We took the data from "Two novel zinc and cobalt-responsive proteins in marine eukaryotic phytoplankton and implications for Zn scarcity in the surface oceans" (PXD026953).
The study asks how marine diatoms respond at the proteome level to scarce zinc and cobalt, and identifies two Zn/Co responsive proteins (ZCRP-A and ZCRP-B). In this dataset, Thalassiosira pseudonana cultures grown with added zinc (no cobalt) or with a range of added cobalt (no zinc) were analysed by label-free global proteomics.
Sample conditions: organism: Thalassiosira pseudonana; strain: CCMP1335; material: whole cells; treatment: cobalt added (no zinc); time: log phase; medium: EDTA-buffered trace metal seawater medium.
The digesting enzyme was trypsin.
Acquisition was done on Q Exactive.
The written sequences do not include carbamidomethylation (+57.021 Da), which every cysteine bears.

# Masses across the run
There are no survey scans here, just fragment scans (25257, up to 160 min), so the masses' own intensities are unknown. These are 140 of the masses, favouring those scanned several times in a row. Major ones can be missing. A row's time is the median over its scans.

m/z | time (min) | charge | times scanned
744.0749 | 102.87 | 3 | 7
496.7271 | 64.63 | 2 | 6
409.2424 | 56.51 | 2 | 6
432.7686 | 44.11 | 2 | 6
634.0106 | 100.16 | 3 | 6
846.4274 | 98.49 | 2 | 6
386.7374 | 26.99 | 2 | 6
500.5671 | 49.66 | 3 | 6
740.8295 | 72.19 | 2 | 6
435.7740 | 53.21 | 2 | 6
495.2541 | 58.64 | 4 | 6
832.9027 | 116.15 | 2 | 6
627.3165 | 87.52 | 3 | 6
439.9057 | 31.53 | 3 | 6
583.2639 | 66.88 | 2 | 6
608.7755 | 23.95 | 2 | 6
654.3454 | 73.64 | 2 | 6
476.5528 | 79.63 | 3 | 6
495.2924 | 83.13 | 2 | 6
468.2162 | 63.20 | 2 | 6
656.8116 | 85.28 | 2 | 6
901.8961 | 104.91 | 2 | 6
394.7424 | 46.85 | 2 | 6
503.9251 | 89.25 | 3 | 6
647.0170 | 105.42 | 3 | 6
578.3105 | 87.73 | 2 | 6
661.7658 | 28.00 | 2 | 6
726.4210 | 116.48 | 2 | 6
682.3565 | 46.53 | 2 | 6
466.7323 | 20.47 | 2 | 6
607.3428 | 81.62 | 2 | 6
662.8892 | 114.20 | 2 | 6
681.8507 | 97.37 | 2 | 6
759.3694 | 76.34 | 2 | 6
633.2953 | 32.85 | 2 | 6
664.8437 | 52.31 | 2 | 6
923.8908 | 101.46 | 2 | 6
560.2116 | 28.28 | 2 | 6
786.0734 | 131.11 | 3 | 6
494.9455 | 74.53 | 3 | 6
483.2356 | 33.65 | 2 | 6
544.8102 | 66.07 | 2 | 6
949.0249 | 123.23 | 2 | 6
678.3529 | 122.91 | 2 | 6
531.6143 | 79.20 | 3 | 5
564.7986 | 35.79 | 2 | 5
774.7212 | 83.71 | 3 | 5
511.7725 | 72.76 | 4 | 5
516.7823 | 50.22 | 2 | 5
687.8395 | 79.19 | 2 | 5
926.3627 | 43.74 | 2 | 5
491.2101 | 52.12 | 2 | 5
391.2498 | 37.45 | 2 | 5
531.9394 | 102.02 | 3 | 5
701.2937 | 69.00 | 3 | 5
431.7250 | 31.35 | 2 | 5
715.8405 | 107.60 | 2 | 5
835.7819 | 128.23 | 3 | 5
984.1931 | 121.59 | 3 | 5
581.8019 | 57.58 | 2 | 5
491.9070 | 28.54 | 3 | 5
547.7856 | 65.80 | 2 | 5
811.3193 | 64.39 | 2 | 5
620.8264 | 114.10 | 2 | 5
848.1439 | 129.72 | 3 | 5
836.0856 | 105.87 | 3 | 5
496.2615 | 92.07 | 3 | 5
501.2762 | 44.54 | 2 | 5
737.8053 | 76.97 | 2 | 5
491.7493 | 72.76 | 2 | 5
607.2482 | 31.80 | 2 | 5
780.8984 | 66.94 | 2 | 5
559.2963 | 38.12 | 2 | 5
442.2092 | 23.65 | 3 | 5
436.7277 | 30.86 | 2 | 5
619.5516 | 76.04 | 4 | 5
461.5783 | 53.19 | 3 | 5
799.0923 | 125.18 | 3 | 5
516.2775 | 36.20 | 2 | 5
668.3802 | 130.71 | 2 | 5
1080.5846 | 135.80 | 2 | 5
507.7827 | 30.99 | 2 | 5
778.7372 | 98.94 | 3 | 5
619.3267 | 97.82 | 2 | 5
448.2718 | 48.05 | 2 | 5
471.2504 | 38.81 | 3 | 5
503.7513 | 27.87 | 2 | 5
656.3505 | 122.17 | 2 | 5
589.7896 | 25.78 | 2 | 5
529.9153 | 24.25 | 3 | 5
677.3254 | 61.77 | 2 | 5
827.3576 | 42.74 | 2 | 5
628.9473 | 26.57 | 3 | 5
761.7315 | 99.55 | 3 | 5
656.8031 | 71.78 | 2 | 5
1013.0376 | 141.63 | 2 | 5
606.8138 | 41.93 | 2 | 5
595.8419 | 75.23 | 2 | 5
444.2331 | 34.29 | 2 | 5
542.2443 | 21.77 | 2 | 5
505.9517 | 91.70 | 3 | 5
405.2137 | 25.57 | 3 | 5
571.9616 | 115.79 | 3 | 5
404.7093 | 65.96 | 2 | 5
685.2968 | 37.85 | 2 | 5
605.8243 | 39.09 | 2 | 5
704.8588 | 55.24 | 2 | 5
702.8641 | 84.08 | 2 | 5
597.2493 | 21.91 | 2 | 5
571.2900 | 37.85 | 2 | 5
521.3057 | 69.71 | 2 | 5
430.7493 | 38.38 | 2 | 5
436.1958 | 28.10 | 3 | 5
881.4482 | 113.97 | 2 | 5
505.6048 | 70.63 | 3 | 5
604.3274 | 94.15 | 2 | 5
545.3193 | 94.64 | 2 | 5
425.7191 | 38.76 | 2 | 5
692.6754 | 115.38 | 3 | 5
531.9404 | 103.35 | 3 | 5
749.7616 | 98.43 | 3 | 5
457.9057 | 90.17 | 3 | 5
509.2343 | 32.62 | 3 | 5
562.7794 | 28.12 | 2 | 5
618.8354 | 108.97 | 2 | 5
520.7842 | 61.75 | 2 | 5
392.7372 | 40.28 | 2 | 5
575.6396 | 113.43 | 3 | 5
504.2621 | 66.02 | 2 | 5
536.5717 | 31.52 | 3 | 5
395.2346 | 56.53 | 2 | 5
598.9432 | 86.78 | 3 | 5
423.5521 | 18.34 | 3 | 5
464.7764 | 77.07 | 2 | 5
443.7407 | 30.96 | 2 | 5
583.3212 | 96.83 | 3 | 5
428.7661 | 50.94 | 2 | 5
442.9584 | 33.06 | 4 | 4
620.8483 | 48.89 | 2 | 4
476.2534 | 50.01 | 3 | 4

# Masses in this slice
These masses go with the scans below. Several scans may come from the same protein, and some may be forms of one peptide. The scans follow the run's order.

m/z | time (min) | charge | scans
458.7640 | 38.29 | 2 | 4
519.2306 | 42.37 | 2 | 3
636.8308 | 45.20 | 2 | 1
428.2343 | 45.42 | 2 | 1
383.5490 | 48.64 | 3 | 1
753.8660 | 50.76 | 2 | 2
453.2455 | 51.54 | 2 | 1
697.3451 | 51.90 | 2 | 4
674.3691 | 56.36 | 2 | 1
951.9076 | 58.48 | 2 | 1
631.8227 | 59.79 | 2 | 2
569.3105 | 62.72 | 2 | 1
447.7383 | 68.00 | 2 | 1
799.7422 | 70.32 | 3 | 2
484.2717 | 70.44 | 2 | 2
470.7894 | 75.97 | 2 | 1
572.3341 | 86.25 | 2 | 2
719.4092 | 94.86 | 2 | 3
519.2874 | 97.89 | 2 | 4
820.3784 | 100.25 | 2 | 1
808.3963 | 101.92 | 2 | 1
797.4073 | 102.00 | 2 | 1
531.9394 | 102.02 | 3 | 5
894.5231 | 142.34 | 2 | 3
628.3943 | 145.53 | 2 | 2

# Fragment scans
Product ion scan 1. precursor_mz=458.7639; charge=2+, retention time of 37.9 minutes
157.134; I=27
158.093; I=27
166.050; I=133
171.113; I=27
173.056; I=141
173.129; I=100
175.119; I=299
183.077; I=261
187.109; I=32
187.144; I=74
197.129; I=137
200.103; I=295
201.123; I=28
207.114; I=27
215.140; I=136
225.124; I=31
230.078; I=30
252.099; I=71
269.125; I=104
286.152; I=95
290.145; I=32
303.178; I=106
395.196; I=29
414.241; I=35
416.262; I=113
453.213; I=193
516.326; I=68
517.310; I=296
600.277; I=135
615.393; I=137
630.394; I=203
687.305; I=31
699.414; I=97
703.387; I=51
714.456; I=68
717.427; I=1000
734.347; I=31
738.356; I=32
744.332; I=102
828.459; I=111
Best match: AQSLTLQR
Match confidence: 0.99
Protein: RL24, ribosomal protein 24 60S large ribosomal subunit (RL24, B8BXX5, Thalassiosira pseudonana)
Identified fragments:
157.134; I=27 <unassigned>
158.093; I=27 <y1-NH3>
166.050; I=133 <unassigned>
171.113; I=27 <unassigned>
173.056; I=141 <unassigned>
173.129; I=100 <int. SL-CO>
175.119; I=299 <y1>
183.077; I=261 <b2-NH3>
187.109; I=32 <unassigned>
187.144; I=74 <int. LT-CO>
197.129; I=137 <int. LT-H2O>
200.103; I=295 <b2>
201.123; I=28 <int. SL>
207.114; I=27 <unassigned>
215.140; I=136 <int. LT>
225.124; I=31 <unassigned>
230.078; I=30 <unassigned>
252.099; I=71 <unassigned>
269.125; I=104 <b3-H2O>
286.152; I=95 <y2-NH3>
290.145; I=32 <unassigned>
303.178; I=106 <y2>
395.196; I=29 <unassigned>
414.241; I=35 <y7-H2O++>
416.262; I=113 <y3>
453.213; I=193 <unassigned>
516.326; I=68 <unassigned>
517.310; I=296 <y4>
600.277; I=135 <unassigned>
615.393; I=137 <unassigned>
630.394; I=203 <y5>
687.305; I=31 <unassigned>
699.414; I=97 <y6-H2O>
703.387; I=51 <unassigned>
714.456; I=68 <unassigned>
717.427; I=1000 <y6>
734.347; I=31 <unassigned>
738.356; I=32 <unassigned>
744.332; I=102 <unassigned>
828.459; I=111 <y7-NH3>

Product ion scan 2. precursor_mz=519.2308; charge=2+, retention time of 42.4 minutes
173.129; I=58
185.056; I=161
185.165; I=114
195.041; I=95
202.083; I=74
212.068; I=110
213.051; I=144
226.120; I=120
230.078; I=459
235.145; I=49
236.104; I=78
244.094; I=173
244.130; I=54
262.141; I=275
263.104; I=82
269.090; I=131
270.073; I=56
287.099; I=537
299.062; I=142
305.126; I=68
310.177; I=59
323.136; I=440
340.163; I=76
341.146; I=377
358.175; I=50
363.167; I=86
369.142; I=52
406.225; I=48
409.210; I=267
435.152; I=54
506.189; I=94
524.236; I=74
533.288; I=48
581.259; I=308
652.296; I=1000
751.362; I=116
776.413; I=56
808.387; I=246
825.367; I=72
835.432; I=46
Best match: DNGVAGDFDK
Match confidence: 0.99
Protein: Long-chain-fatty-acid--CoA ligase (ACS1, B8BRF3, Thalassiosira pseudonana)
Identified fragments:
173.129; I=58 <unassigned>
185.056; I=161 <unassigned>
185.165; I=114 <unassigned>
195.041; I=95 <unassigned>
202.083; I=74 <a2>
212.068; I=110 <b2-H2O>
213.051; I=144 <b2-NH3>
226.120; I=120 <unassigned>
230.078; I=459 <b2>
235.145; I=49 <unassigned>
236.104; I=78 <unassigned>
244.094; I=173 <int. AGD>
244.130; I=54 <y2-H2O>
262.141; I=275 <y2>
263.104; I=82 <int. DF>
269.090; I=131 <b3-H2O>
270.073; I=56 <b3-NH3>
287.099; I=537 <b3>
299.062; I=142 <unassigned>
305.126; I=68 <unassigned>
310.177; I=59 <unassigned>
323.136; I=440 <unassigned>
340.163; I=76 <unassigned>
341.146; I=377 <unassigned>
358.175; I=50 <unassigned>
363.167; I=86 <unassigned>
369.142; I=52 <b4-NH3>
406.225; I=48 <unassigned>
409.210; I=267 <y3>
435.152; I=54 <int. GDFD>
506.189; I=94 <unassigned>
524.236; I=74 <y4>
533.288; I=48 <unassigned>
581.259; I=308 <y5>
652.296; I=1000 <y6>
751.362; I=116 <y7>
776.413; I=56 <unassigned>
808.387; I=246 <y8>
825.367; I=72 <unassigned>
835.432; I=46 <unassigned>

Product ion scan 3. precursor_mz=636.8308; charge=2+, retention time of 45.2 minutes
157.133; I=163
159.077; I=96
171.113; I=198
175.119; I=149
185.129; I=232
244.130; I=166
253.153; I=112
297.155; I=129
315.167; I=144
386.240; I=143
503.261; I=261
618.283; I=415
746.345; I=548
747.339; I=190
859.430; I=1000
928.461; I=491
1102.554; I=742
Best match: AVSGVIQDAQER
Match confidence: 0.99
Protein: Conserved oligomeric Golgi complex subunit 3 C-terminal domain-containing protein (THAPSDRAFT_21420, B8BV69, Thalassiosira pseudonana)
Identified fragments:
157.133; I=163 <unassigned>
159.077; I=96 <unassigned>
171.113; I=198 <b2>
175.119; I=149 <y1>
185.129; I=232 <unassigned>
244.130; I=166 <int. VSG>
253.153; I=112 <unassigned>
297.155; I=129 <b4-H2O>
315.167; I=144 <b4>
386.240; I=143 <unassigned>
503.261; I=261 <y4>
618.283; I=415 <y5>
746.345; I=548 <y6>
747.339; I=190 <unassigned>
859.430; I=1000 <y7>
928.461; I=491 <unassigned>
1102.554; I=742 <y10>

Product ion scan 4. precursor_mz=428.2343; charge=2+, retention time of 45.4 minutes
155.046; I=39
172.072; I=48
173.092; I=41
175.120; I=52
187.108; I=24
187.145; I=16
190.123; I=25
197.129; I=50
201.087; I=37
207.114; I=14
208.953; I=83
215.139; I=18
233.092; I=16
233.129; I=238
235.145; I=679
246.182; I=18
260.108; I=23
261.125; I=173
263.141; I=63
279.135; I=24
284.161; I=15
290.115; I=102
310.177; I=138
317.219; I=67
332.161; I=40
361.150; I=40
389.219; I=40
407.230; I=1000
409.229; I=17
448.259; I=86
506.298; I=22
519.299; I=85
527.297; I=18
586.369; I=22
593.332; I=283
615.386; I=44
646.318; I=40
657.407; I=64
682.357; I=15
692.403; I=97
Best match: YVSVPYK
Match confidence: 0.99
Protein: Bacterial Pleckstrin homology domain-containing protein (THAPSDRAFT_35855, B8C6U0, Thalassiosira pseudonana)
Identified fragments:
155.046; I=39 <unassigned>
172.072; I=48 <unassigned>
173.092; I=41 <unassigned>
175.120; I=52 <unassigned>
187.108; I=24 <int. VS>
187.145; I=16 <unassigned>
190.123; I=25 <unassigned>
197.129; I=50 <int. VP>
201.087; I=37 <unassigned>
207.114; I=14 <unassigned>
208.953; I=83 <unassigned>
215.139; I=18 <unassigned>
233.092; I=16 <unassigned>
233.129; I=238 <int. PY-CO>
235.145; I=679 <a2>
246.182; I=18 <unassigned>
260.108; I=23 <unassigned>
261.125; I=173 <int. PY>
263.141; I=63 <b2>
279.135; I=24 <unassigned>
284.161; I=15 <int. SVP>
290.115; I=102 <unassigned>
310.177; I=138 <y2>
317.219; I=67 <unassigned>
332.161; I=40 <b3-H2O>
361.150; I=40 <unassigned>
389.219; I=40 <y3-H2O>
407.230; I=1000 <y3>
409.229; I=17 <unassigned>
448.259; I=86 <unassigned>
506.298; I=22 <y4>
519.299; I=85 <unassigned>
527.297; I=18 <unassigned>
586.369; I=22 <unassigned>
593.332; I=283 <y5>
615.386; I=44 <unassigned>
646.318; I=40 <unassigned>
657.407; I=64 <unassigned>
682.357; I=15 <unassigned>
692.403; I=97 <y6>

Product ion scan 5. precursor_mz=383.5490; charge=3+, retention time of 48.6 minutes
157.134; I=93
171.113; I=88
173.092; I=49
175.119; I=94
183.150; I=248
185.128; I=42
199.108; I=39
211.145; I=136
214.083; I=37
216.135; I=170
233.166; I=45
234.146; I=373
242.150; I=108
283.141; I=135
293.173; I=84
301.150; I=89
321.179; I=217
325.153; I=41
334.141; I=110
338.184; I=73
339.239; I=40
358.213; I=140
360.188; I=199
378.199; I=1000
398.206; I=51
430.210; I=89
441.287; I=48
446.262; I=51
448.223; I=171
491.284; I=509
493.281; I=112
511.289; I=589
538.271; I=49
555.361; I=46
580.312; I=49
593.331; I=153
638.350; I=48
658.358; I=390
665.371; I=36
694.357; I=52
Best match: DGKPIFLGSSK
Match confidence: 0.99
Protein: RL24, ribosomal protein 24 60S large ribosomal subunit (RL24, B8BXX5, Thalassiosira pseudonana)
Identified fragments:
157.134; I=93 <unassigned>
171.113; I=88 <int. LG>
173.092; I=49 <unassigned>
175.119; I=94 <unassigned>
183.150; I=248 <int. PI-CO>
185.128; I=42 <unassigned>
199.108; I=39 <unassigned>
211.145; I=136 <int. PI>
214.083; I=37 <unassigned>
216.135; I=170 <y2-H2O>
233.166; I=45 <unassigned>
234.146; I=373 <y2>
242.150; I=108 <unassigned>
283.141; I=135 <b3-H2O>
293.173; I=84 <unassigned>
301.150; I=89 <b3>
321.179; I=217 <y3>
325.153; I=41 <unassigned>
334.141; I=110 <unassigned>
338.184; I=73 <unassigned>
339.239; I=40 <int. KPI>
358.213; I=140 <int. PIF>
360.188; I=199 <y4-H2O>
378.199; I=1000 <y4>
398.206; I=51 <b4>
430.210; I=89 <unassigned>
441.287; I=48 <unassigned>
446.262; I=51 <unassigned>
448.223; I=171 <unassigned>
491.284; I=509 <y5>
493.281; I=112 <b5-H2O>
511.289; I=589 <b5>
538.271; I=49 <unassigned>
555.361; I=46 <unassigned>
580.312; I=49 <unassigned>
593.331; I=153 <unassigned>
638.350; I=48 <y6>
658.358; I=390 <b6>
665.371; I=36 <unassigned>
694.357; I=52 <unassigned>

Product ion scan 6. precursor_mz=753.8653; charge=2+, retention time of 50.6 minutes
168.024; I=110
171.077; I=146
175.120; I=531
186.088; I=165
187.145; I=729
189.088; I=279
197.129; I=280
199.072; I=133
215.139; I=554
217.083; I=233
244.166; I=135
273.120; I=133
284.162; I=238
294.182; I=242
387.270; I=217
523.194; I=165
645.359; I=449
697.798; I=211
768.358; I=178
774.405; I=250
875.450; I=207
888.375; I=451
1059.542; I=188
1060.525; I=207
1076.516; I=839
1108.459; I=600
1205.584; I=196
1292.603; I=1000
Best match: LTSESNTEEELVR
Match confidence: 0.99
Protein: Uncharacterized protein (THAPSDRAFT_270329, B8CDL1, Thalassiosira pseudonana)
Identified fragments:
168.024; I=110 <unassigned>
171.077; I=146 <int. TS-H2O>
175.120; I=531 <y1>
186.088; I=165 <unassigned>
187.145; I=729 <a2>
189.088; I=279 <int. TS>
197.129; I=280 <b2-H2O>
199.072; I=133 <int. SE-H2O>
215.139; I=554 <b2>
217.083; I=233 <int. SE>
244.166; I=135 <unassigned>
273.120; I=133 <unassigned>
284.162; I=238 <b3-H2O>
294.182; I=242 <unassigned>
387.270; I=217 <y3>
523.194; I=165 <unassigned>
645.359; I=449 <y5>
697.798; I=211 <unassigned>
768.358; I=178 <unassigned>
774.405; I=250 <y6>
875.450; I=207 <y7>
888.375; I=451 <unassigned>
1059.542; I=188 <unassigned>
1060.525; I=207 <unassigned>
1076.516; I=839 <y9>
1108.459; I=600 <unassigned>
1205.584; I=196 <unassigned>
1292.603; I=1000 <y11>

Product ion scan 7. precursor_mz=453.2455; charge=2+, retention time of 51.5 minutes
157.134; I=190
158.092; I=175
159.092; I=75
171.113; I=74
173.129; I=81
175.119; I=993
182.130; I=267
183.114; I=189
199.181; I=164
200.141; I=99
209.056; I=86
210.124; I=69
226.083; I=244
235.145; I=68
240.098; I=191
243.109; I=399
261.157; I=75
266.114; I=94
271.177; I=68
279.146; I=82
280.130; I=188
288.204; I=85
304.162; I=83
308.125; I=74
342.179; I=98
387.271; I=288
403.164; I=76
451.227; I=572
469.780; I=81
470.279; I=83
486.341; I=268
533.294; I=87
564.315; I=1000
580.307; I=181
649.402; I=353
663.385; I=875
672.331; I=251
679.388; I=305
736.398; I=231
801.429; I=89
Best match: NQVLFER
Match confidence: 0.99
Protein: EF-hand domain-containing protein (THAPSDRAFT_21640, B8BX37, Thalassiosira pseudonana)
Identified fragments:
157.134; I=190 <unassigned>
158.092; I=175 <y1-NH3>
159.092; I=75 <unassigned>
171.113; I=74 <unassigned>
173.129; I=81 <unassigned>
175.119; I=993 <y1>
182.130; I=267 <unassigned>
183.114; I=189 <unassigned>
199.181; I=164 <unassigned>
200.141; I=99 <unassigned>
209.056; I=86 <unassigned>
210.124; I=69 <unassigned>
226.083; I=244 <b2-NH3>
235.145; I=68 <unassigned>
240.098; I=191 <unassigned>
243.109; I=399 <b2>
261.157; I=75 <unassigned>
266.114; I=94 <unassigned>
271.177; I=68 <unassigned>
279.146; I=82 <unassigned>
280.130; I=188 <unassigned>
288.204; I=85 <unassigned>
304.162; I=83 <y2>
308.125; I=74 <unassigned>
342.179; I=98 <b3>
387.271; I=288 <unassigned>
403.164; I=76 <unassigned>
451.227; I=572 <y3>
469.780; I=81 <unassigned>
470.279; I=83 <unassigned>
486.341; I=268 <unassigned>
533.294; I=87 <unassigned>
564.315; I=1000 <y4>
580.307; I=181 <unassigned>
649.402; I=353 <unassigned>
663.385; I=875 <y5>
672.331; I=251 <unassigned>
679.388; I=305 <unassigned>
736.398; I=231 <unassigned>
801.429; I=89 <unassigned>

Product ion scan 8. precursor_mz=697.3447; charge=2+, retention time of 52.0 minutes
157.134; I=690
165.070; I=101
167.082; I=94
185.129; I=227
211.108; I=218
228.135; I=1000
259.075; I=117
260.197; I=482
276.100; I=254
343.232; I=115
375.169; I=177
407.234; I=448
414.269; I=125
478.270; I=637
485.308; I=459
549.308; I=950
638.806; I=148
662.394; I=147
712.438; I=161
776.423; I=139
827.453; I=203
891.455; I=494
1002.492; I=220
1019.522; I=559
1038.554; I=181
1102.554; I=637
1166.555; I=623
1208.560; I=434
Best match: VQM[Oxidation]QDNIAAM[Oxidation]LK
Match confidence: 0.99
Protein: Synaptobrevin (THAPSDRAFT_263742, B8C8V5, Thalassiosira pseudonana)
Identified fragments:
157.134; I=690 <int. IA-CO>
165.070; I=101 <unassigned>
167.082; I=94 <unassigned>
185.129; I=227 <int. IA>
211.108; I=218 <b2-NH3>
228.135; I=1000 <b2>
259.075; I=117 <unassigned>
260.197; I=482 <y2>
276.100; I=254 <int. QM[Oxidation]>
343.232; I=115 <y3-CH4SO>
375.169; I=177 <b3>
407.234; I=448 <y3>
414.269; I=125 <y4-CH4SO>
478.270; I=637 <y4>
485.308; I=459 <y5-CH4SO>
549.308; I=950 <y5>
638.806; I=148 <y11-H2O++>
662.394; I=147 <y6>
712.438; I=161 <y7-CH4SO>
776.423; I=139 <unassigned>
827.453; I=203 <unassigned>
891.455; I=494 <y8>
1002.492; I=220 <y9-NH3>
1019.522; I=559 <y9>
1038.554; I=181 <unassigned>
1102.554; I=637 <y10-CH4SO>
1166.555; I=623 <y10>
1208.560; I=434 <unassigned>

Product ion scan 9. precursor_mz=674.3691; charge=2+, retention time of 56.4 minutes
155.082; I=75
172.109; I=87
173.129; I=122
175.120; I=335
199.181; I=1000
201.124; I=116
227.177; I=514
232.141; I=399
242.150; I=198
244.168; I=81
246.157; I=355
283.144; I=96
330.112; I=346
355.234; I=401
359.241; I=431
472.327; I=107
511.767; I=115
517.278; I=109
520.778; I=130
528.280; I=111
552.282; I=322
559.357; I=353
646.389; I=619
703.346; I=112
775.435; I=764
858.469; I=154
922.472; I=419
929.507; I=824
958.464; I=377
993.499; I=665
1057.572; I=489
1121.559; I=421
Best match: IIQAM[Oxidation]ESSIIAR
Match confidence: 0.99
Protein: EF-hand domain-containing protein (THAPS_23452, B5YMV4, Thalassiosira pseudonana)
Identified fragments:
155.082; I=75 <unassigned>
172.109; I=87 <unassigned>
173.129; I=122 <int. SI-CO>
175.120; I=335 <y1>
199.181; I=1000 <a2>
201.124; I=116 <int. SI>
227.177; I=514 <b2>
232.141; I=399 <unassigned>
242.150; I=198 <int. IQ>
244.168; I=81 <unassigned>
246.157; I=355 <y2>
283.144; I=96 <unassigned>
330.112; I=346 <unassigned>
355.234; I=401 <b3>
359.241; I=431 <y3>
472.327; I=107 <y4>
511.767; I=115 <unassigned>
517.278; I=109 <unassigned>
520.778; I=130 <unassigned>
528.280; I=111 <unassigned>
552.282; I=322 <y10-H2O++>
559.357; I=353 <y5>
646.389; I=619 <y6>
703.346; I=112 <unassigned>
775.435; I=764 <y7>
858.469; I=154 <y8-CH4SO>
922.472; I=419 <y8>
929.507; I=824 <y9-CH4SO>
958.464; I=377 <unassigned>
993.499; I=665 <y9>
1057.572; I=489 <y10-CH4SO>
1121.559; I=421 <y10>

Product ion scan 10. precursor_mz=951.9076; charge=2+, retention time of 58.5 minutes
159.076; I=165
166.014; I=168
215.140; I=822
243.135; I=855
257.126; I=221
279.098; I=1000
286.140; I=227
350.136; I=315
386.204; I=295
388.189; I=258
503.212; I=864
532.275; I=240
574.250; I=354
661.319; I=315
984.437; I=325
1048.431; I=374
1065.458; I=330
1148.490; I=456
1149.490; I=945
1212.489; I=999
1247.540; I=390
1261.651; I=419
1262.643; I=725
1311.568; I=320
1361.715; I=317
Best match: ELYDAVM[Oxidation]QEM[Oxidation]EQEQK
Match confidence: 0.90
Protein: Long-chain-fatty-acid--CoA ligase (ACS1, B8BRF3, Thalassiosira pseudonana)
Identified fragments:
159.076; I=165 <unassigned>
166.014; I=168 <unassigned>
215.140; I=822 <a2>
243.135; I=855 <b2>
257.126; I=221 <unassigned>
279.098; I=1000 <int. YD>
286.140; I=227 <int. DAV>
350.136; I=315 <int. YDA>
386.204; I=295 <y3-H2O>
388.189; I=258 <b3-H2O>
503.212; I=864 <b4-H2O>
532.275; I=240 <y4>
574.250; I=354 <b5-H2O>
661.319; I=315 <y5>
984.437; I=325 <unassigned>
1048.431; I=374 <y8-NH3>
1065.458; I=330 <y8>
1148.490; I=456 <y9-CH4SO>
1149.490; I=945 <unassigned>
1212.489; I=999 <y9>
1247.540; I=390 <unassigned>
1261.651; I=419 <unassigned>
1262.643; I=725 <unassigned>
1311.568; I=320 <y10>
1361.715; I=317 <unassigned>

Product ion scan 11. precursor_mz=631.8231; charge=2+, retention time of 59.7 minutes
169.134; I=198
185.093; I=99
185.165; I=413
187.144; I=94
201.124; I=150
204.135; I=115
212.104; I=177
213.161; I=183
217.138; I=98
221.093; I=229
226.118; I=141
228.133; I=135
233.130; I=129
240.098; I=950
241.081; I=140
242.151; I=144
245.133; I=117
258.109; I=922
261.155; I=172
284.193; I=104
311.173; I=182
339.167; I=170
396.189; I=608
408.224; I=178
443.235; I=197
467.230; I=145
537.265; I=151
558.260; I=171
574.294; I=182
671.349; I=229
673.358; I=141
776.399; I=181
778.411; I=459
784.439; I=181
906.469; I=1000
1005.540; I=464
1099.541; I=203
Best match: EQVGALQEFNK
Match confidence: 0.99
Protein: EF-hand domain-containing protein (THAPS_23452, B5YMV4, Thalassiosira pseudonana)
Identified fragments:
169.134; I=198 <unassigned>
185.093; I=99 <unassigned>
185.165; I=413 <unassigned>
187.144; I=94 <unassigned>
201.124; I=150 <unassigned>
204.135; I=115 <unassigned>
212.104; I=177 <unassigned>
213.161; I=183 <unassigned>
217.138; I=98 <unassigned>
221.093; I=229 <unassigned>
226.118; I=141 <unassigned>
228.133; I=135 <int. QV>
233.130; I=129 <unassigned>
240.098; I=950 <b2-H2O>
241.081; I=140 <b2-NH3>
242.151; I=144 <int. LQ>
245.133; I=117 <unassigned>
258.109; I=922 <b2>
261.155; I=172 <y2>
284.193; I=104 <unassigned>
311.173; I=182 <unassigned>
339.167; I=170 <b3-H2O>
396.189; I=608 <b4-H2O>
408.224; I=178 <y3>
443.235; I=197 <unassigned>
467.230; I=145 <b5-H2O>
537.265; I=151 <y4>
558.260; I=171 <unassigned>
574.294; I=182 <unassigned>
671.349; I=229 <unassigned>
673.358; I=141 <unassigned>
776.399; I=181 <unassigned>
778.411; I=459 <y6>
784.439; I=181 <unassigned>
906.469; I=1000 <y8>
1005.540; I=464 <y9>
1099.541; I=203 <unassigned>

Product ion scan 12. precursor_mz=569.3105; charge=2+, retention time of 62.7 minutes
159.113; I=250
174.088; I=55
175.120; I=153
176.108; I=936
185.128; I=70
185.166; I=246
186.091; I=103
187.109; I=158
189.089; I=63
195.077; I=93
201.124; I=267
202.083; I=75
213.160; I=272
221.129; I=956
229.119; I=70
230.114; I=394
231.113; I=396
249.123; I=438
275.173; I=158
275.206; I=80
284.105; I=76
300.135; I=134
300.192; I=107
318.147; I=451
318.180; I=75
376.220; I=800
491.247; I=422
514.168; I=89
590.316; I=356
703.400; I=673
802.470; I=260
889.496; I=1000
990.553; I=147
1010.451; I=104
Best match: FTSVLVDTGAK
Match confidence: 0.99
Protein: Uncharacterized protein (THAPSDRAFT_12171, B8CGN6, Thalassiosira pseudonana)
Identified fragments:
159.113; I=250 <int. SV-CO>
174.088; I=55 <unassigned>
175.120; I=153 <unassigned>
176.108; I=936 <unassigned>
185.128; I=70 <unassigned>
185.166; I=246 <int. VL-CO>
186.091; I=103 <unassigned>
187.109; I=158 <int. SV>
189.089; I=63 <int. TS>
195.077; I=93 <unassigned>
201.124; I=267 <y2-NH3>
202.083; I=75 <unassigned>
213.160; I=272 <int. VL>
221.129; I=956 <a2>
229.119; I=70 <unassigned>
230.114; I=394 <int. TGA>
231.113; I=396 <b2-H2O>
249.123; I=438 <b2>
275.173; I=158 <y3>
275.206; I=80 <unassigned>
284.105; I=76 <unassigned>
300.135; I=134 <unassigned>
300.192; I=107 <int. SVL>
318.147; I=451 <b3-H2O>
318.180; I=75 <unassigned>
376.220; I=800 <y4>
491.247; I=422 <y5>
514.168; I=89 <unassigned>
590.316; I=356 <y6>
703.400; I=673 <y7>
802.470; I=260 <y8>
889.496; I=1000 <y9>
990.553; I=147 <y10>
1010.451; I=104 <unassigned>

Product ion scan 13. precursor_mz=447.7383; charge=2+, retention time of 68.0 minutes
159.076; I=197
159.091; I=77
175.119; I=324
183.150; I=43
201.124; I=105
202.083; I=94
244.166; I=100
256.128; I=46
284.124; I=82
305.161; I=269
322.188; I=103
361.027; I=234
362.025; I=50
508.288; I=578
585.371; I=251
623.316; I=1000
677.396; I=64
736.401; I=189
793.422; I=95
Best match: TGIDSVFR
Match confidence: 0.99
Protein: ATP-dependent Clp protease proteolytic subunit (THAPSDRAFT_18613, B8C4A3, Thalassiosira pseudonana)
Identified fragments:
159.076; I=197 <b2>
159.091; I=77 <unassigned>
175.119; I=324 <y1>
183.150; I=43 <unassigned>
201.124; I=105 <unassigned>
202.083; I=94 <unassigned>
244.166; I=100 <a3>
256.128; I=46 <unassigned>
284.124; I=82 <unassigned>
305.161; I=269 <y2-NH3>
322.188; I=103 <y2>
361.027; I=234 <unassigned>
362.025; I=50 <unassigned>
508.288; I=578 <y4>
585.371; I=251 <unassigned>
623.316; I=1000 <y5>
677.396; I=64 <unassigned>
736.401; I=189 <y6>
793.422; I=95 <y7>

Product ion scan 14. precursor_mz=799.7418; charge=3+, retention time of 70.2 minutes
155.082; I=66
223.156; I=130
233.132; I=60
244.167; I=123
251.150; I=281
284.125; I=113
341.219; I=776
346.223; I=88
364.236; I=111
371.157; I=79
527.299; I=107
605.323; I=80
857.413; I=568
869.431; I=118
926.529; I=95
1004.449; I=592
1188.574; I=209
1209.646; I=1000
Best match: HIIYTNDM[Oxidation]IAPGESVNIATPPK
Match confidence: 0.90
Protein: Long-chain-fatty-acid--CoA ligase (ACS1, B8BRF3, Thalassiosira pseudonana)
Identified fragments:
155.082; I=66 <int. PG>
223.156; I=130 <a2>
233.132; I=60 <unassigned>
244.167; I=123 <y2>
251.150; I=281 <b2>
284.125; I=113 <int. PGE>
341.219; I=776 <y3>
346.223; I=88 <b3-H2O>
364.236; I=111 <b3>
371.157; I=79 <int. PGES>
527.299; I=107 <b4>
605.323; I=80 <y12++>
857.413; I=568 <b7>
869.431; I=118 <unassigned>
926.529; I=95 <y9>
1004.449; I=592 <b8>
1188.574; I=209 <b10>
1209.646; I=1000 <y12>

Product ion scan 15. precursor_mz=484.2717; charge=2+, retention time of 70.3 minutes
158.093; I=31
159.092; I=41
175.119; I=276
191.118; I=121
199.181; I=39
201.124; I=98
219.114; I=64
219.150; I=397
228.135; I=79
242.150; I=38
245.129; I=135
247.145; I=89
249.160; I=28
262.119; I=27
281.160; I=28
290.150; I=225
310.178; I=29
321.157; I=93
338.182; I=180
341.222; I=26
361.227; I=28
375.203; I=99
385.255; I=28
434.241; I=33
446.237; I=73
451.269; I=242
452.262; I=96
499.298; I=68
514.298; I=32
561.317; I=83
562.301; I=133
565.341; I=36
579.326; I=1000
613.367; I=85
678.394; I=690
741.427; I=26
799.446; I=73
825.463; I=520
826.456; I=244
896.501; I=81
Best match: AAFVQLYR
Match confidence: 0.99
Protein: EF-hand domain-containing protein (THAPS_23452, B5YMV4, Thalassiosira pseudonana)
Identified fragments:
158.093; I=31 <y1-NH3>
159.092; I=41 <unassigned>
175.119; I=276 <y1>
191.118; I=121 <int. AF-CO>
199.181; I=39 <unassigned>
201.124; I=98 <unassigned>
219.114; I=64 <int. AF>
219.150; I=397 <int. FV-CO>
228.135; I=79 <int. VQ>
242.150; I=38 <int. QL>
245.129; I=135 <unassigned>
247.145; I=89 <int. FV>
249.160; I=28 <unassigned>
262.119; I=27 <unassigned>
281.160; I=28 <unassigned>
290.150; I=225 <b3>
310.178; I=29 <unassigned>
321.157; I=93 <y2-NH3>
338.182; I=180 <y2>
341.222; I=26 <int. VQL>
361.227; I=28 <unassigned>
375.203; I=99 <int. FVQ>
385.255; I=28 <unassigned>
434.241; I=33 <y3-NH3>
446.237; I=73 <unassigned>
451.269; I=242 <y3>
452.262; I=96 <unassigned>
499.298; I=68 <unassigned>
514.298; I=32 <unassigned>
561.317; I=83 <y4-H2O>
562.301; I=133 <y4-NH3>
565.341; I=36 <unassigned>
579.326; I=1000 <y4>
613.367; I=85 <unassigned>
678.394; I=690 <y5>
741.427; I=26 <unassigned>
799.446; I=73 <unassigned>
825.463; I=520 <y6>
826.456; I=244 <unassigned>
896.501; I=81 <y7>

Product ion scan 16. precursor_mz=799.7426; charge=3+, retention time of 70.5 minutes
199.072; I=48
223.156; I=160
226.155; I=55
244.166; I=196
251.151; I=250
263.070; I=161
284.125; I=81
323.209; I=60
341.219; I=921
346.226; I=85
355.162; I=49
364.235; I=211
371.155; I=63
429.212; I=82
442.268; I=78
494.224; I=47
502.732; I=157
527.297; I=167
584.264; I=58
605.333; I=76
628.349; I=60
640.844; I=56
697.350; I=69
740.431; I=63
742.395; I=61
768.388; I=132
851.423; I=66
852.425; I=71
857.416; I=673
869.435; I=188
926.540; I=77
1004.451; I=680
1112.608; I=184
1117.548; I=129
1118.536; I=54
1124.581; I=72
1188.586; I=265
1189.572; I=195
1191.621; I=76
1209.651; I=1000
Same precursor as scan 14 and at about the same time. Shared peaks include scan 14's b7, b8, b10, y2, y3, y9, y12 and y12++.
Best match: HIIYTNDM[Oxidation]IAPGESVNIATPPK
Match confidence: 0.99
Protein: Long-chain-fatty-acid--CoA ligase (ACS1, B8BRF3, Thalassiosira pseudonana)
Identified fragments:
199.072; I=48 <unassigned>
223.156; I=160 <a2>
226.155; I=55 <y2-H2O>
244.166; I=196 <y2>
251.151; I=250 <b2>
263.070; I=161 <int. DM[Oxidation]>
284.125; I=81 <int. PGE>
323.209; I=60 <y3-H2O>
341.219; I=921 <y3>
346.226; I=85 <b3-H2O>
355.162; I=49 <int. APGE>
364.235; I=211 <b3>
371.155; I=63 <int. PGES>
429.212; I=82 <b7++>
442.268; I=78 <y4>
494.224; I=47 <b8-NH3++>
502.732; I=157 <b8++>
527.297; I=167 <b4>
584.264; I=58 <unassigned>
605.333; I=76 <y12++>
628.349; I=60 <b5>
640.844; I=56 <y13++>
697.350; I=69 <unassigned>
740.431; I=63 <y7>
742.395; I=61 <b6>
768.388; I=132 <unassigned>
851.423; I=66 <unassigned>
852.425; I=71 <unassigned>
857.416; I=673 <b7>
869.435; I=188 <unassigned>
926.540; I=77 <y9>
1004.451; I=680 <b8>
1112.608; I=184 <y11>
1117.548; I=129 <b9>
1118.536; I=54 <unassigned>
1124.581; I=72 <b10-CH4SO>
1188.586; I=265 <b10>
1189.572; I=195 <unassigned>
1191.621; I=76 <y12-H2O>
1209.651; I=1000 <y12>

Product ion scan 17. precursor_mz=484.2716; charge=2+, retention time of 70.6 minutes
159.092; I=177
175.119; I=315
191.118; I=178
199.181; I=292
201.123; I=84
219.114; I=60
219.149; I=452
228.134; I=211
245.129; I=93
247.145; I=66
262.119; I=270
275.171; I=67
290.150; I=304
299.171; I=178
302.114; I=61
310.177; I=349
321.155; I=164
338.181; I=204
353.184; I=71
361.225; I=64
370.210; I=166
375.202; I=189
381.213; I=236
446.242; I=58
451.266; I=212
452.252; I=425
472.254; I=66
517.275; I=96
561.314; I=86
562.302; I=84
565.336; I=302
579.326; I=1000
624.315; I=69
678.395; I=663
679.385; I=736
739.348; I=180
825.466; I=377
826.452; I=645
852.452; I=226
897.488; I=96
Same precursor as scan 15 and at about the same time. The peaks in common include that scan's b3, y1, y2, y3, y4, y5 and y6.
Best match: AAFVQLYR
Match confidence: 0.99
Protein: EF-hand domain-containing protein (THAPS_23452, B5YMV4, Thalassiosira pseudonana)
Identified fragments:
159.092; I=177 <unassigned>
175.119; I=315 <y1>
191.118; I=178 <unassigned>
199.181; I=292 <unassigned>
201.123; I=84 <unassigned>
219.114; I=60 <unassigned>
219.149; I=452 <unassigned>
228.134; I=211 <unassigned>
245.129; I=93 <unassigned>
247.145; I=66 <unassigned>
262.119; I=270 <unassigned>
275.171; I=67 <unassigned>
290.150; I=304 <b3>
299.171; I=178 <unassigned>
302.114; I=61 <unassigned>
310.177; I=349 <unassigned>
321.155; I=164 <y2-NH3>
338.181; I=204 <y2>
353.184; I=71 <unassigned>
361.225; I=64 <unassigned>
370.210; I=166 <unassigned>
375.202; I=189 <int. FVQ>
381.213; I=236 <unassigned>
446.242; I=58 <int. AFVQ>
451.266; I=212 <y3>
452.252; I=425 <unassigned>
472.254; I=66 <unassigned>
517.275; I=96 <b5>
561.314; I=86 <y4-H2O>
562.302; I=84 <y4-NH3>
565.336; I=302 <unassigned>
579.326; I=1000 <y4>
624.315; I=69 <unassigned>
678.395; I=663 <y5>
679.385; I=736 <unassigned>
739.348; I=180 <unassigned>
825.466; I=377 <y6>
826.452; I=645 <unassigned>
852.452; I=226 <unassigned>
897.488; I=96 <unassigned>

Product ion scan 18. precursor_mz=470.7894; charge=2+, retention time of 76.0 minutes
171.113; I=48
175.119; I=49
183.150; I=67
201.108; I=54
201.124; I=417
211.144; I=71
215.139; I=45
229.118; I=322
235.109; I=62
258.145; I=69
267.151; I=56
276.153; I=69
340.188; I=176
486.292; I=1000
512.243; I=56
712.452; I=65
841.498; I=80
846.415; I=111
Best match: VELIPLEK
Match confidence: 0.99
Protein: magnesium chelatase (ChlH1, B8BQ15, Thalassiosira pseudonana)
Identified fragments:
171.113; I=48 <unassigned>
175.119; I=49 <unassigned>
183.150; I=67 <unassigned>
201.108; I=54 <unassigned>
201.124; I=417 <a2>
211.144; I=71 <int. IP>
215.139; I=45 <unassigned>
229.118; I=322 <b2>
235.109; I=62 <unassigned>
258.145; I=69 <y2-H2O>
267.151; I=56 <unassigned>
276.153; I=69 <y2>
340.188; I=176 <unassigned>
486.292; I=1000 <y4>
512.243; I=56 <unassigned>
712.452; I=65 <y6>
841.498; I=80 <y7>
846.415; I=111 <unassigned>

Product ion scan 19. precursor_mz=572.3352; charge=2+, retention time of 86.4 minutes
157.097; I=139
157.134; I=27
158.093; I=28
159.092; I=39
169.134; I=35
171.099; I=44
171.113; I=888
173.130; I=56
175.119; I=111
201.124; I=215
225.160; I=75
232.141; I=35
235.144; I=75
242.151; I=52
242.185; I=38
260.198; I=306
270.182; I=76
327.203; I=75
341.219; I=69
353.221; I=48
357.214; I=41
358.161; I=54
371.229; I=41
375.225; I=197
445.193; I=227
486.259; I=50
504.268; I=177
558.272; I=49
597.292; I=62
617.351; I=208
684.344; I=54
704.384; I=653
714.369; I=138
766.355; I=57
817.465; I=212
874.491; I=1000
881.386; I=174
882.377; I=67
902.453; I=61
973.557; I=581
Best match: AVVGLSLEDIK
Match confidence: 0.99
Protein: RL24, ribosomal protein 24 60S large ribosomal subunit (RL24, B8BXX5, Thalassiosira pseudonana)
Identified fragments:
157.097; I=139 <int. VG>
157.134; I=27 <unassigned>
158.093; I=28 <unassigned>
159.092; I=39 <unassigned>
169.134; I=35 <unassigned>
171.099; I=44 <unassigned>
171.113; I=888 <b2>
173.130; I=56 <int. LS-CO>
175.119; I=111 <unassigned>
201.124; I=215 <int. LS>
225.160; I=75 <unassigned>
232.141; I=35 <unassigned>
235.144; I=75 <unassigned>
242.151; I=52 <unassigned>
242.185; I=38 <a3>
260.198; I=306 <y2>
270.182; I=76 <b3>
327.203; I=75 <b4>
341.219; I=69 <unassigned>
353.221; I=48 <unassigned>
357.214; I=41 <y3-H2O>
358.161; I=54 <int. LED>
371.229; I=41 <int. GLSL>
375.225; I=197 <y3>
445.193; I=227 <int. SLED>
486.259; I=50 <y4-H2O>
504.268; I=177 <y4>
558.272; I=49 <unassigned>
597.292; I=62 <unassigned>
617.351; I=208 <y5>
684.344; I=54 <unassigned>
704.384; I=653 <y6>
714.369; I=138 <unassigned>
766.355; I=57 <unassigned>
817.465; I=212 <y7>
874.491; I=1000 <y8>
881.386; I=174 <unassigned>
882.377; I=67 <unassigned>
902.453; I=61 <unassigned>
973.557; I=581 <y9>

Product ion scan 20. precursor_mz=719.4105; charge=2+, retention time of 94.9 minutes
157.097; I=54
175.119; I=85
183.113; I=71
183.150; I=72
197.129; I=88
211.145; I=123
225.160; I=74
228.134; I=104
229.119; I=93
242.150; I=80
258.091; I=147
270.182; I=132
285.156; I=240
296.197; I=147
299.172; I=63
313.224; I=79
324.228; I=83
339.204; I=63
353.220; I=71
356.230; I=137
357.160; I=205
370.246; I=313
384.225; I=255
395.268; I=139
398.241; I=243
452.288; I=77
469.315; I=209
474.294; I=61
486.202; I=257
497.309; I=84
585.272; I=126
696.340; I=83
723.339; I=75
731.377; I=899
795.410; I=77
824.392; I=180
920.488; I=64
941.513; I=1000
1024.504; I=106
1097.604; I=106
Best match: VGIAGVPIPCVEVK
Match confidence: 0.99
Protein: Long-chain-fatty-acid--CoA ligase (ACS1, B8BRF3, Thalassiosira pseudonana)
Identified fragments:
157.097; I=54 <b2>
175.119; I=85 <unassigned>
183.113; I=71 <unassigned>
183.150; I=72 <unassigned>
197.129; I=88 <unassigned>
211.145; I=123 <unassigned>
225.160; I=74 <unassigned>
228.134; I=104 <int. AGV>
229.119; I=93 <unassigned>
242.150; I=80 <int. GIA>
258.091; I=147 <unassigned>
270.182; I=132 <b3>
285.156; I=240 <unassigned>
296.197; I=147 <unassigned>
299.172; I=63 <int. GIAG>
313.224; I=79 <unassigned>
324.228; I=83 <unassigned>
339.204; I=63 <unassigned>
353.220; I=71 <unassigned>
356.230; I=137 <unassigned>
357.160; I=205 <int. PCV>
370.246; I=313 <a5>
384.225; I=255 <unassigned>
395.268; I=139 <unassigned>
398.241; I=243 <b5>
452.288; I=77 <unassigned>
469.315; I=209 <a6>
474.294; I=61 <y4>
486.202; I=257 <int. PCVE>
497.309; I=84 <b6>
585.272; I=126 <int. PCVEV>
696.340; I=83 <int. PIPCVE>
723.339; I=75 <unassigned>
731.377; I=899 <y6>
795.410; I=77 <unassigned>
824.392; I=180 <unassigned>
920.488; I=64 <unassigned>
941.513; I=1000 <y8>
1024.504; I=106 <unassigned>
1097.604; I=106 <y10>

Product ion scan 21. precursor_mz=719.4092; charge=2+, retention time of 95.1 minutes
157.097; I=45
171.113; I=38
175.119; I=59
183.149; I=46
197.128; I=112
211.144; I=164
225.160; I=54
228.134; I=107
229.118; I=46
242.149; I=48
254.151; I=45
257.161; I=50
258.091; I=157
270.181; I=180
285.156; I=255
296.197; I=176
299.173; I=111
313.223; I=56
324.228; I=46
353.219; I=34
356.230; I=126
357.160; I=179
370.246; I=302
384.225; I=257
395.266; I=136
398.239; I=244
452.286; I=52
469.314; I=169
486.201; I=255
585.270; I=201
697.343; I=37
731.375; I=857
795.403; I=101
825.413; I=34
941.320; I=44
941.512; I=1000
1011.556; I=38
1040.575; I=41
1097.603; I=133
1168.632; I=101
The same precursor as scan 20 and at about the same time. Recurring here: scan 20's b2, b3, b5, y6, y8 and y10.
Best match: VGIAGVPIPCVEVK
Match confidence: 0.90
Protein: Long-chain-fatty-acid--CoA ligase (ACS1, B8BRF3, Thalassiosira pseudonana)
Identified fragments:
157.097; I=45 <b2>
171.113; I=38 <int. GI>
175.119; I=59 <unassigned>
183.149; I=46 <int. PI-CO>
197.128; I=112 <int. VP>
211.144; I=164 <int. PI>
225.160; I=54 <unassigned>
228.134; I=107 <int. AGV>
229.118; I=46 <int. VE>
242.149; I=48 <int. GIA>
254.151; I=45 <int. GVP>
257.161; I=50 <unassigned>
258.091; I=157 <int. PC>
270.181; I=180 <b3>
285.156; I=255 <unassigned>
296.197; I=176 <unassigned>
299.173; I=111 <int. GIAG>
313.223; I=56 <unassigned>
324.228; I=46 <unassigned>
353.219; I=34 <unassigned>
356.230; I=126 <unassigned>
357.160; I=179 <int. PCV>
370.246; I=302 <a5>
384.225; I=257 <unassigned>
395.266; I=136 <unassigned>
398.239; I=244 <b5>
452.286; I=52 <unassigned>
469.314; I=169 <unassigned>
486.201; I=255 <int. PCVE>
585.270; I=201 <int. PCVEV>
697.343; I=37 <unassigned>
731.375; I=857 <y6>
795.403; I=101 <unassigned>
825.413; I=34 <unassigned>
941.320; I=44 <unassigned>
941.512; I=1000 <y8>
1011.556; I=38 <unassigned>
1040.575; I=41 <y9>
1097.603; I=133 <y10>
1168.632; I=101 <y11>

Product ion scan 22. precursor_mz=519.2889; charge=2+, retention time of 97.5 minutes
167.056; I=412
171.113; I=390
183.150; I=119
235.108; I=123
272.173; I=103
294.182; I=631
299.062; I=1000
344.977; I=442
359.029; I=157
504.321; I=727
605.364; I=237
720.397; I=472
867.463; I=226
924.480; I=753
Best match: LGFDTPLFK
Match confidence: 0.99
Protein: Long-chain-fatty-acid--CoA ligase (ACS1, B8BRF3, Thalassiosira pseudonana)
Identified fragments:
167.056; I=412 <unassigned>
171.113; I=390 <b2>
183.150; I=119 <unassigned>
235.108; I=123 <unassigned>
272.173; I=103 <unassigned>
294.182; I=631 <y2>
299.062; I=1000 <unassigned>
344.977; I=442 <unassigned>
359.029; I=157 <unassigned>
504.321; I=727 <y4>
605.364; I=237 <y5>
720.397; I=472 <y6>
867.463; I=226 <y7>
924.480; I=753 <y8>

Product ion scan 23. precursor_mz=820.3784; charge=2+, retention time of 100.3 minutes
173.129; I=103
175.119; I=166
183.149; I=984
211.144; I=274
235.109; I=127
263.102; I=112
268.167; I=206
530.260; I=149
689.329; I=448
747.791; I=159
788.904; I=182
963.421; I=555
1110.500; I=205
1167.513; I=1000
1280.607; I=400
Best match: FDPLGFTDDIDQEK
Match confidence: 0.90
Protein: Fucoxanthin chlorophyll a/c light-harvesting protein, major type (Lhcf7, B8BX93, Thalassiosira pseudonana)
Identified fragments:
173.129; I=103 <unassigned>
175.119; I=166 <unassigned>
183.149; I=984 <int. PL-CO>
211.144; I=274 <int. PL>
235.109; I=127 <a2>
263.102; I=112 <b2>
268.167; I=206 <int. PLG>
530.260; I=149 <b5>
689.329; I=448 <y12++>
747.791; I=159 <unassigned>
788.904; I=182 <unassigned>
963.421; I=555 <y8>
1110.500; I=205 <y9>
1167.513; I=1000 <y10>
1280.607; I=400 <y11>

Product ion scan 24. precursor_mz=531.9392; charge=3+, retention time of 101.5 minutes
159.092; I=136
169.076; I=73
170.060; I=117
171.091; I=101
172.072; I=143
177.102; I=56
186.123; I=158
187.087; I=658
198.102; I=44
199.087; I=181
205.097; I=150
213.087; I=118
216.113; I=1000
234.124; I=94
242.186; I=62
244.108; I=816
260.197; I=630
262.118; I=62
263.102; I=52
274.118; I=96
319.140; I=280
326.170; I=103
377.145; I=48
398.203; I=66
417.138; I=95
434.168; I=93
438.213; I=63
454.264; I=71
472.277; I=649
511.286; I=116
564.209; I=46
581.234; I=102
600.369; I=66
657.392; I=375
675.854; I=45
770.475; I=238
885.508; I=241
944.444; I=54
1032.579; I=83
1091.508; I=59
Best match: GWFGNFDIGKPDLK
Match confidence: 0.99
Protein: Fucoxanthin chlorophyll a/c light-harvesting protein, major type (Lhcf7, B8BX93, Thalassiosira pseudonana)
Identified fragments:
159.092; I=136 <immonium W>
169.076; I=73 <unassigned>
170.060; I=117 <unassigned>
171.091; I=101 <unassigned>
172.072; I=143 <int. GN>
177.102; I=56 <int. FG-CO>
186.123; I=158 <int. GK>
187.087; I=658 <unassigned>
198.102; I=44 <unassigned>
199.087; I=181 <unassigned>
205.097; I=150 <int. FG>
213.087; I=118 <int. PD>
216.113; I=1000 <a2>
234.124; I=94 <int. NF-CO>
242.186; I=62 <y2-H2O>
244.108; I=816 <b2>
260.197; I=630 <y2>
262.118; I=62 <int. NF>
263.102; I=52 <int. FD>
274.118; I=96 <unassigned>
319.140; I=280 <int. FGN>
326.170; I=103 <int. PDL>
377.145; I=48 <int. NFD>
398.203; I=66 <int. GKPD>
417.138; I=95 <unassigned>
434.168; I=93 <int. GNFD>
438.213; I=63 <unassigned>
454.264; I=71 <y4-H2O>
472.277; I=649 <y4>
511.286; I=116 <unassigned>
564.209; I=46 <unassigned>
581.234; I=102 <unassigned>
600.369; I=66 <y5>
657.392; I=375 <y6>
675.854; I=45 <y12++>
770.475; I=238 <y7>
885.508; I=241 <y8>
944.444; I=54 <unassigned>
1032.579; I=83 <y9>
1091.508; I=59 <unassigned>

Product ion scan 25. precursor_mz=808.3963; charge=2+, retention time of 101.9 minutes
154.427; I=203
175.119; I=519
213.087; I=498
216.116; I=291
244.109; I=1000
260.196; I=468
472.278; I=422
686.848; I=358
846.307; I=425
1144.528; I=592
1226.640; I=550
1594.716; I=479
Best match: GWFGNFDIGKPDLK and a sodium ion in place of a proton (+21.982 Da), position not fixed by the fragments
Match confidence: 0.40
Protein: Fucoxanthin chlorophyll a/c light-harvesting protein, major type (Lhcf7, B8BX93, Thalassiosira pseudonana), if the peptide is right
Identified fragments:
154.427; I=203 <unassigned>
175.119; I=519 <unassigned>
213.087; I=498 <int. PD>
216.116; I=291 <a2>
244.109; I=1000 <b2>
260.196; I=468 <y2>
472.278; I=422 <y4>
686.848; I=358 <y12++>
846.307; I=425 <b7>
1144.528; I=592 <b10>
1226.640; I=550 <unassigned>
1594.716; I=479 <unassigned>

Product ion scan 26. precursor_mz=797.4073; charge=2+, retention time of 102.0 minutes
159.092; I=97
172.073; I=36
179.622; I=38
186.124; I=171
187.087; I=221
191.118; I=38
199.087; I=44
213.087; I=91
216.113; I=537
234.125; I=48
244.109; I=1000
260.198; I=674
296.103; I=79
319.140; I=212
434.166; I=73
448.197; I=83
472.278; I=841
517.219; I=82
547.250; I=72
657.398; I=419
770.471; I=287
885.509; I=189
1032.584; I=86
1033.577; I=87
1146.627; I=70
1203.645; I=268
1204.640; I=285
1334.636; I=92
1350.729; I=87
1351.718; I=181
The same neutral mass as scan 24, at another charge. Shared peaks include scan 24's b2, y2, y4, y6, y7, y8 and y9.
Best match: GWFGNFDIGKPDLK
Match confidence: 0.99
Protein: Fucoxanthin chlorophyll a/c light-harvesting protein, major type (Lhcf7, B8BX93, Thalassiosira pseudonana)
Identified fragments:
159.092; I=97 <immonium W>
172.073; I=36 <int. GN>
179.622; I=38 <unassigned>
186.124; I=171 <int. GK>
187.087; I=221 <unassigned>
191.118; I=38 <unassigned>
199.087; I=44 <unassigned>
213.087; I=91 <int. PD>
216.113; I=537 <a2>
234.125; I=48 <unassigned>
244.109; I=1000 <b2>
260.198; I=674 <y2>
296.103; I=79 <unassigned>
319.140; I=212 <int. FGN>
434.166; I=73 <unassigned>
448.197; I=83 <b4>
472.278; I=841 <y4>
517.219; I=82 <unassigned>
547.250; I=72 <unassigned>
657.398; I=419 <y6>
770.471; I=287 <y7>
885.509; I=189 <y8>
1032.584; I=86 <y9>
1033.577; I=87 <unassigned>
1146.627; I=70 <y10>
1203.645; I=268 <y11>
1204.640; I=285 <y11 M+1>
1334.636; I=92 <b12>
1350.729; I=87 <y12>
1351.718; I=181 <unassigned>

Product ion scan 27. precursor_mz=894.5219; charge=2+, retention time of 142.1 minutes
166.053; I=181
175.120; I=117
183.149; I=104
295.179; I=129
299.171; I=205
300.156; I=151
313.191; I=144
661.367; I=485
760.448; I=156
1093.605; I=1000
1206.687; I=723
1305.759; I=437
Best match: VAQLAVIGYIVPEIFR
Match confidence: 0.90
Protein: Fucoxanthin chlorophyll a/c light-harvesting protein, major type (Lhcf7, B8BX93, Thalassiosira pseudonana)
Identified fragments:
166.053; I=181 <unassigned>
175.120; I=117 <y1>
183.149; I=104 <unassigned>
295.179; I=129 <unassigned>
299.171; I=205 <b3>
300.156; I=151 <unassigned>
313.191; I=144 <unassigned>
661.367; I=485 <y5>
760.448; I=156 <unassigned>
1093.605; I=1000 <y9>
1206.687; I=723 <y10>
1305.759; I=437 <y11>

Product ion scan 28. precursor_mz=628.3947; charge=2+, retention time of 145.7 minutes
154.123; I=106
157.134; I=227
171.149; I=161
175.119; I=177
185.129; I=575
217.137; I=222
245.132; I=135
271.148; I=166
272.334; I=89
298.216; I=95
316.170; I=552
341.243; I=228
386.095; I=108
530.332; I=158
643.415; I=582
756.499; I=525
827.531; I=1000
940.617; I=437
Best match: LAMLAILELLR
Match confidence: 0.99
Protein: Fucoxanthin chlorophyll a/c light-harvesting protein, major type (Lhcf7, B8BX93, Thalassiosira pseudonana)
Identified fragments:
154.123; I=106 <unassigned>
157.134; I=227 <a2>
171.149; I=161 <unassigned>
175.119; I=177 <y1>
185.129; I=575 <b2>
217.137; I=222 <int. ML-CO>
245.132; I=135 <int. ML>
271.148; I=166 <unassigned>
272.334; I=89 <unassigned>
298.216; I=95 <unassigned>
316.170; I=552 <b3>
341.243; I=228 <unassigned>
386.095; I=108 <unassigned>
530.332; I=158 <y4>
643.415; I=582 <y5>
756.499; I=525 <y6>
827.531; I=1000 <y7>
940.617; I=437 <y8>

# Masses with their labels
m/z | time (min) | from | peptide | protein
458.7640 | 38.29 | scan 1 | AQSLTLQR | RL24
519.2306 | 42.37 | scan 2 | DNGVAGDFDK | ACS1
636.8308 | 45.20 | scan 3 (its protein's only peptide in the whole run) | AVSGVIQDAQER | Conserved oligomeric Golgi complex subunit 3 C-terminal domain-containing protein (B8BV69) (rests on one peptide)
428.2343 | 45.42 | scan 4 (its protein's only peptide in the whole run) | YVSVPYK | Bacterial Pleckstrin homology domain-containing protein (B8C6U0) (rests on one peptide)
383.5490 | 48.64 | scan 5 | DGKPIFLGSSK | RL24
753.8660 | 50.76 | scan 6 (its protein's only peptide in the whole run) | LTSESNTEEELVR | Uncharacterized protein (B8CDL1) (rests on one peptide)
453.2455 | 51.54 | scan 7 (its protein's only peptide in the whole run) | NQVLFER | EF-hand domain-containing protein (B8BX37) (rests on one peptide)
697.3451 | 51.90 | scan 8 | VQM[Oxidation]QDNIAAM[Oxidation]LK | Synaptobrevin (B8C8V5)
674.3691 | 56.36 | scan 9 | IIQAM[Oxidation]ESSIIAR | EF-hand domain-containing protein (B5YMV4)
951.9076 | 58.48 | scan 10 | ELYDAVM[Oxidation]QEM[Oxidation]EQEQK | ACS1
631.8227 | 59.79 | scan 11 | EQVGALQEFNK | EF-hand domain-containing protein (B5YMV4)
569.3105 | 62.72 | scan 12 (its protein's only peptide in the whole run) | FTSVLVDTGAK | Uncharacterized protein (B8CGN6) (rests on one peptide)
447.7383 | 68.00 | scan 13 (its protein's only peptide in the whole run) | TGIDSVFR | ATP-dependent Clp protease proteolytic subunit (B8C4A3) (rests on one peptide)
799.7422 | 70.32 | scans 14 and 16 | HIIYTNDM[Oxidation]IAPGESVNIATPPK | ACS1
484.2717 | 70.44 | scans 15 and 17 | AAFVQLYR | EF-hand domain-containing protein (B5YMV4)
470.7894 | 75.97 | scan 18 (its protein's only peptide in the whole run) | VELIPLEK | ChlH1 (rests on one peptide)
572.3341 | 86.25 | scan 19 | AVVGLSLEDIK | RL24
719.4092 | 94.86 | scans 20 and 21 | VGIAGVPIPCVEVK | ACS1
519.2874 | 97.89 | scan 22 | LGFDTPLFK | ACS1
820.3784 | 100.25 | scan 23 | FDPLGFTDDIDQEK | Lhcf7
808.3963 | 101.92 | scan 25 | GWFGNFDIGKPDLK + a sodium ion in place of a proton (+21.982 Da) (site open) (only a guess) | Lhcf7, if the peptide is right
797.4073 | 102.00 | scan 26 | GWFGNFDIGKPDLK | Lhcf7
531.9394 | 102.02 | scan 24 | GWFGNFDIGKPDLK | Lhcf7
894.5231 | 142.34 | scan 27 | VAQLAVIGYIVPEIFR | Lhcf7
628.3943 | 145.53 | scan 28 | LAMLAILELLR | Lhcf7

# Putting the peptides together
- Scans 1, 5 and 19: 3 peptides of RL24, ribosomal protein 24 60S large ribosomal subunit (RL24, B8BXX5, Thalassiosira pseudonana). These scans cover residues 22-40 and 78-88 of its 119 residues.
- Scans 2, 10, 14, 16, 20, 21 and 22: 5 peptides of Long-chain-fatty-acid--CoA ligase (ACS1, B8BRF3, Thalassiosira pseudonana). These scans cover residues 71-92, 255-263, 327-340, 484-493 and 499-513 of its 552 residues.
- Scans 9, 11, 15 and 17: 3 peptides of EF-hand domain-containing protein (THAPS_23452, B5YMV4, Thalassiosira pseudonana). These scans cover residues 93-111 and 116-127 of its 213 residues.
- Scans 23, 24, 26, 27 and 28: 4 peptides of Fucoxanthin chlorophyll a/c light-harvesting protein, major type (Lhcf7, B8BX93, Thalassiosira pseudonana). These scans cover residues 44-57, 71-86, 129-142 and 158-168 of its 194 residues. Scan 25 may belong here too.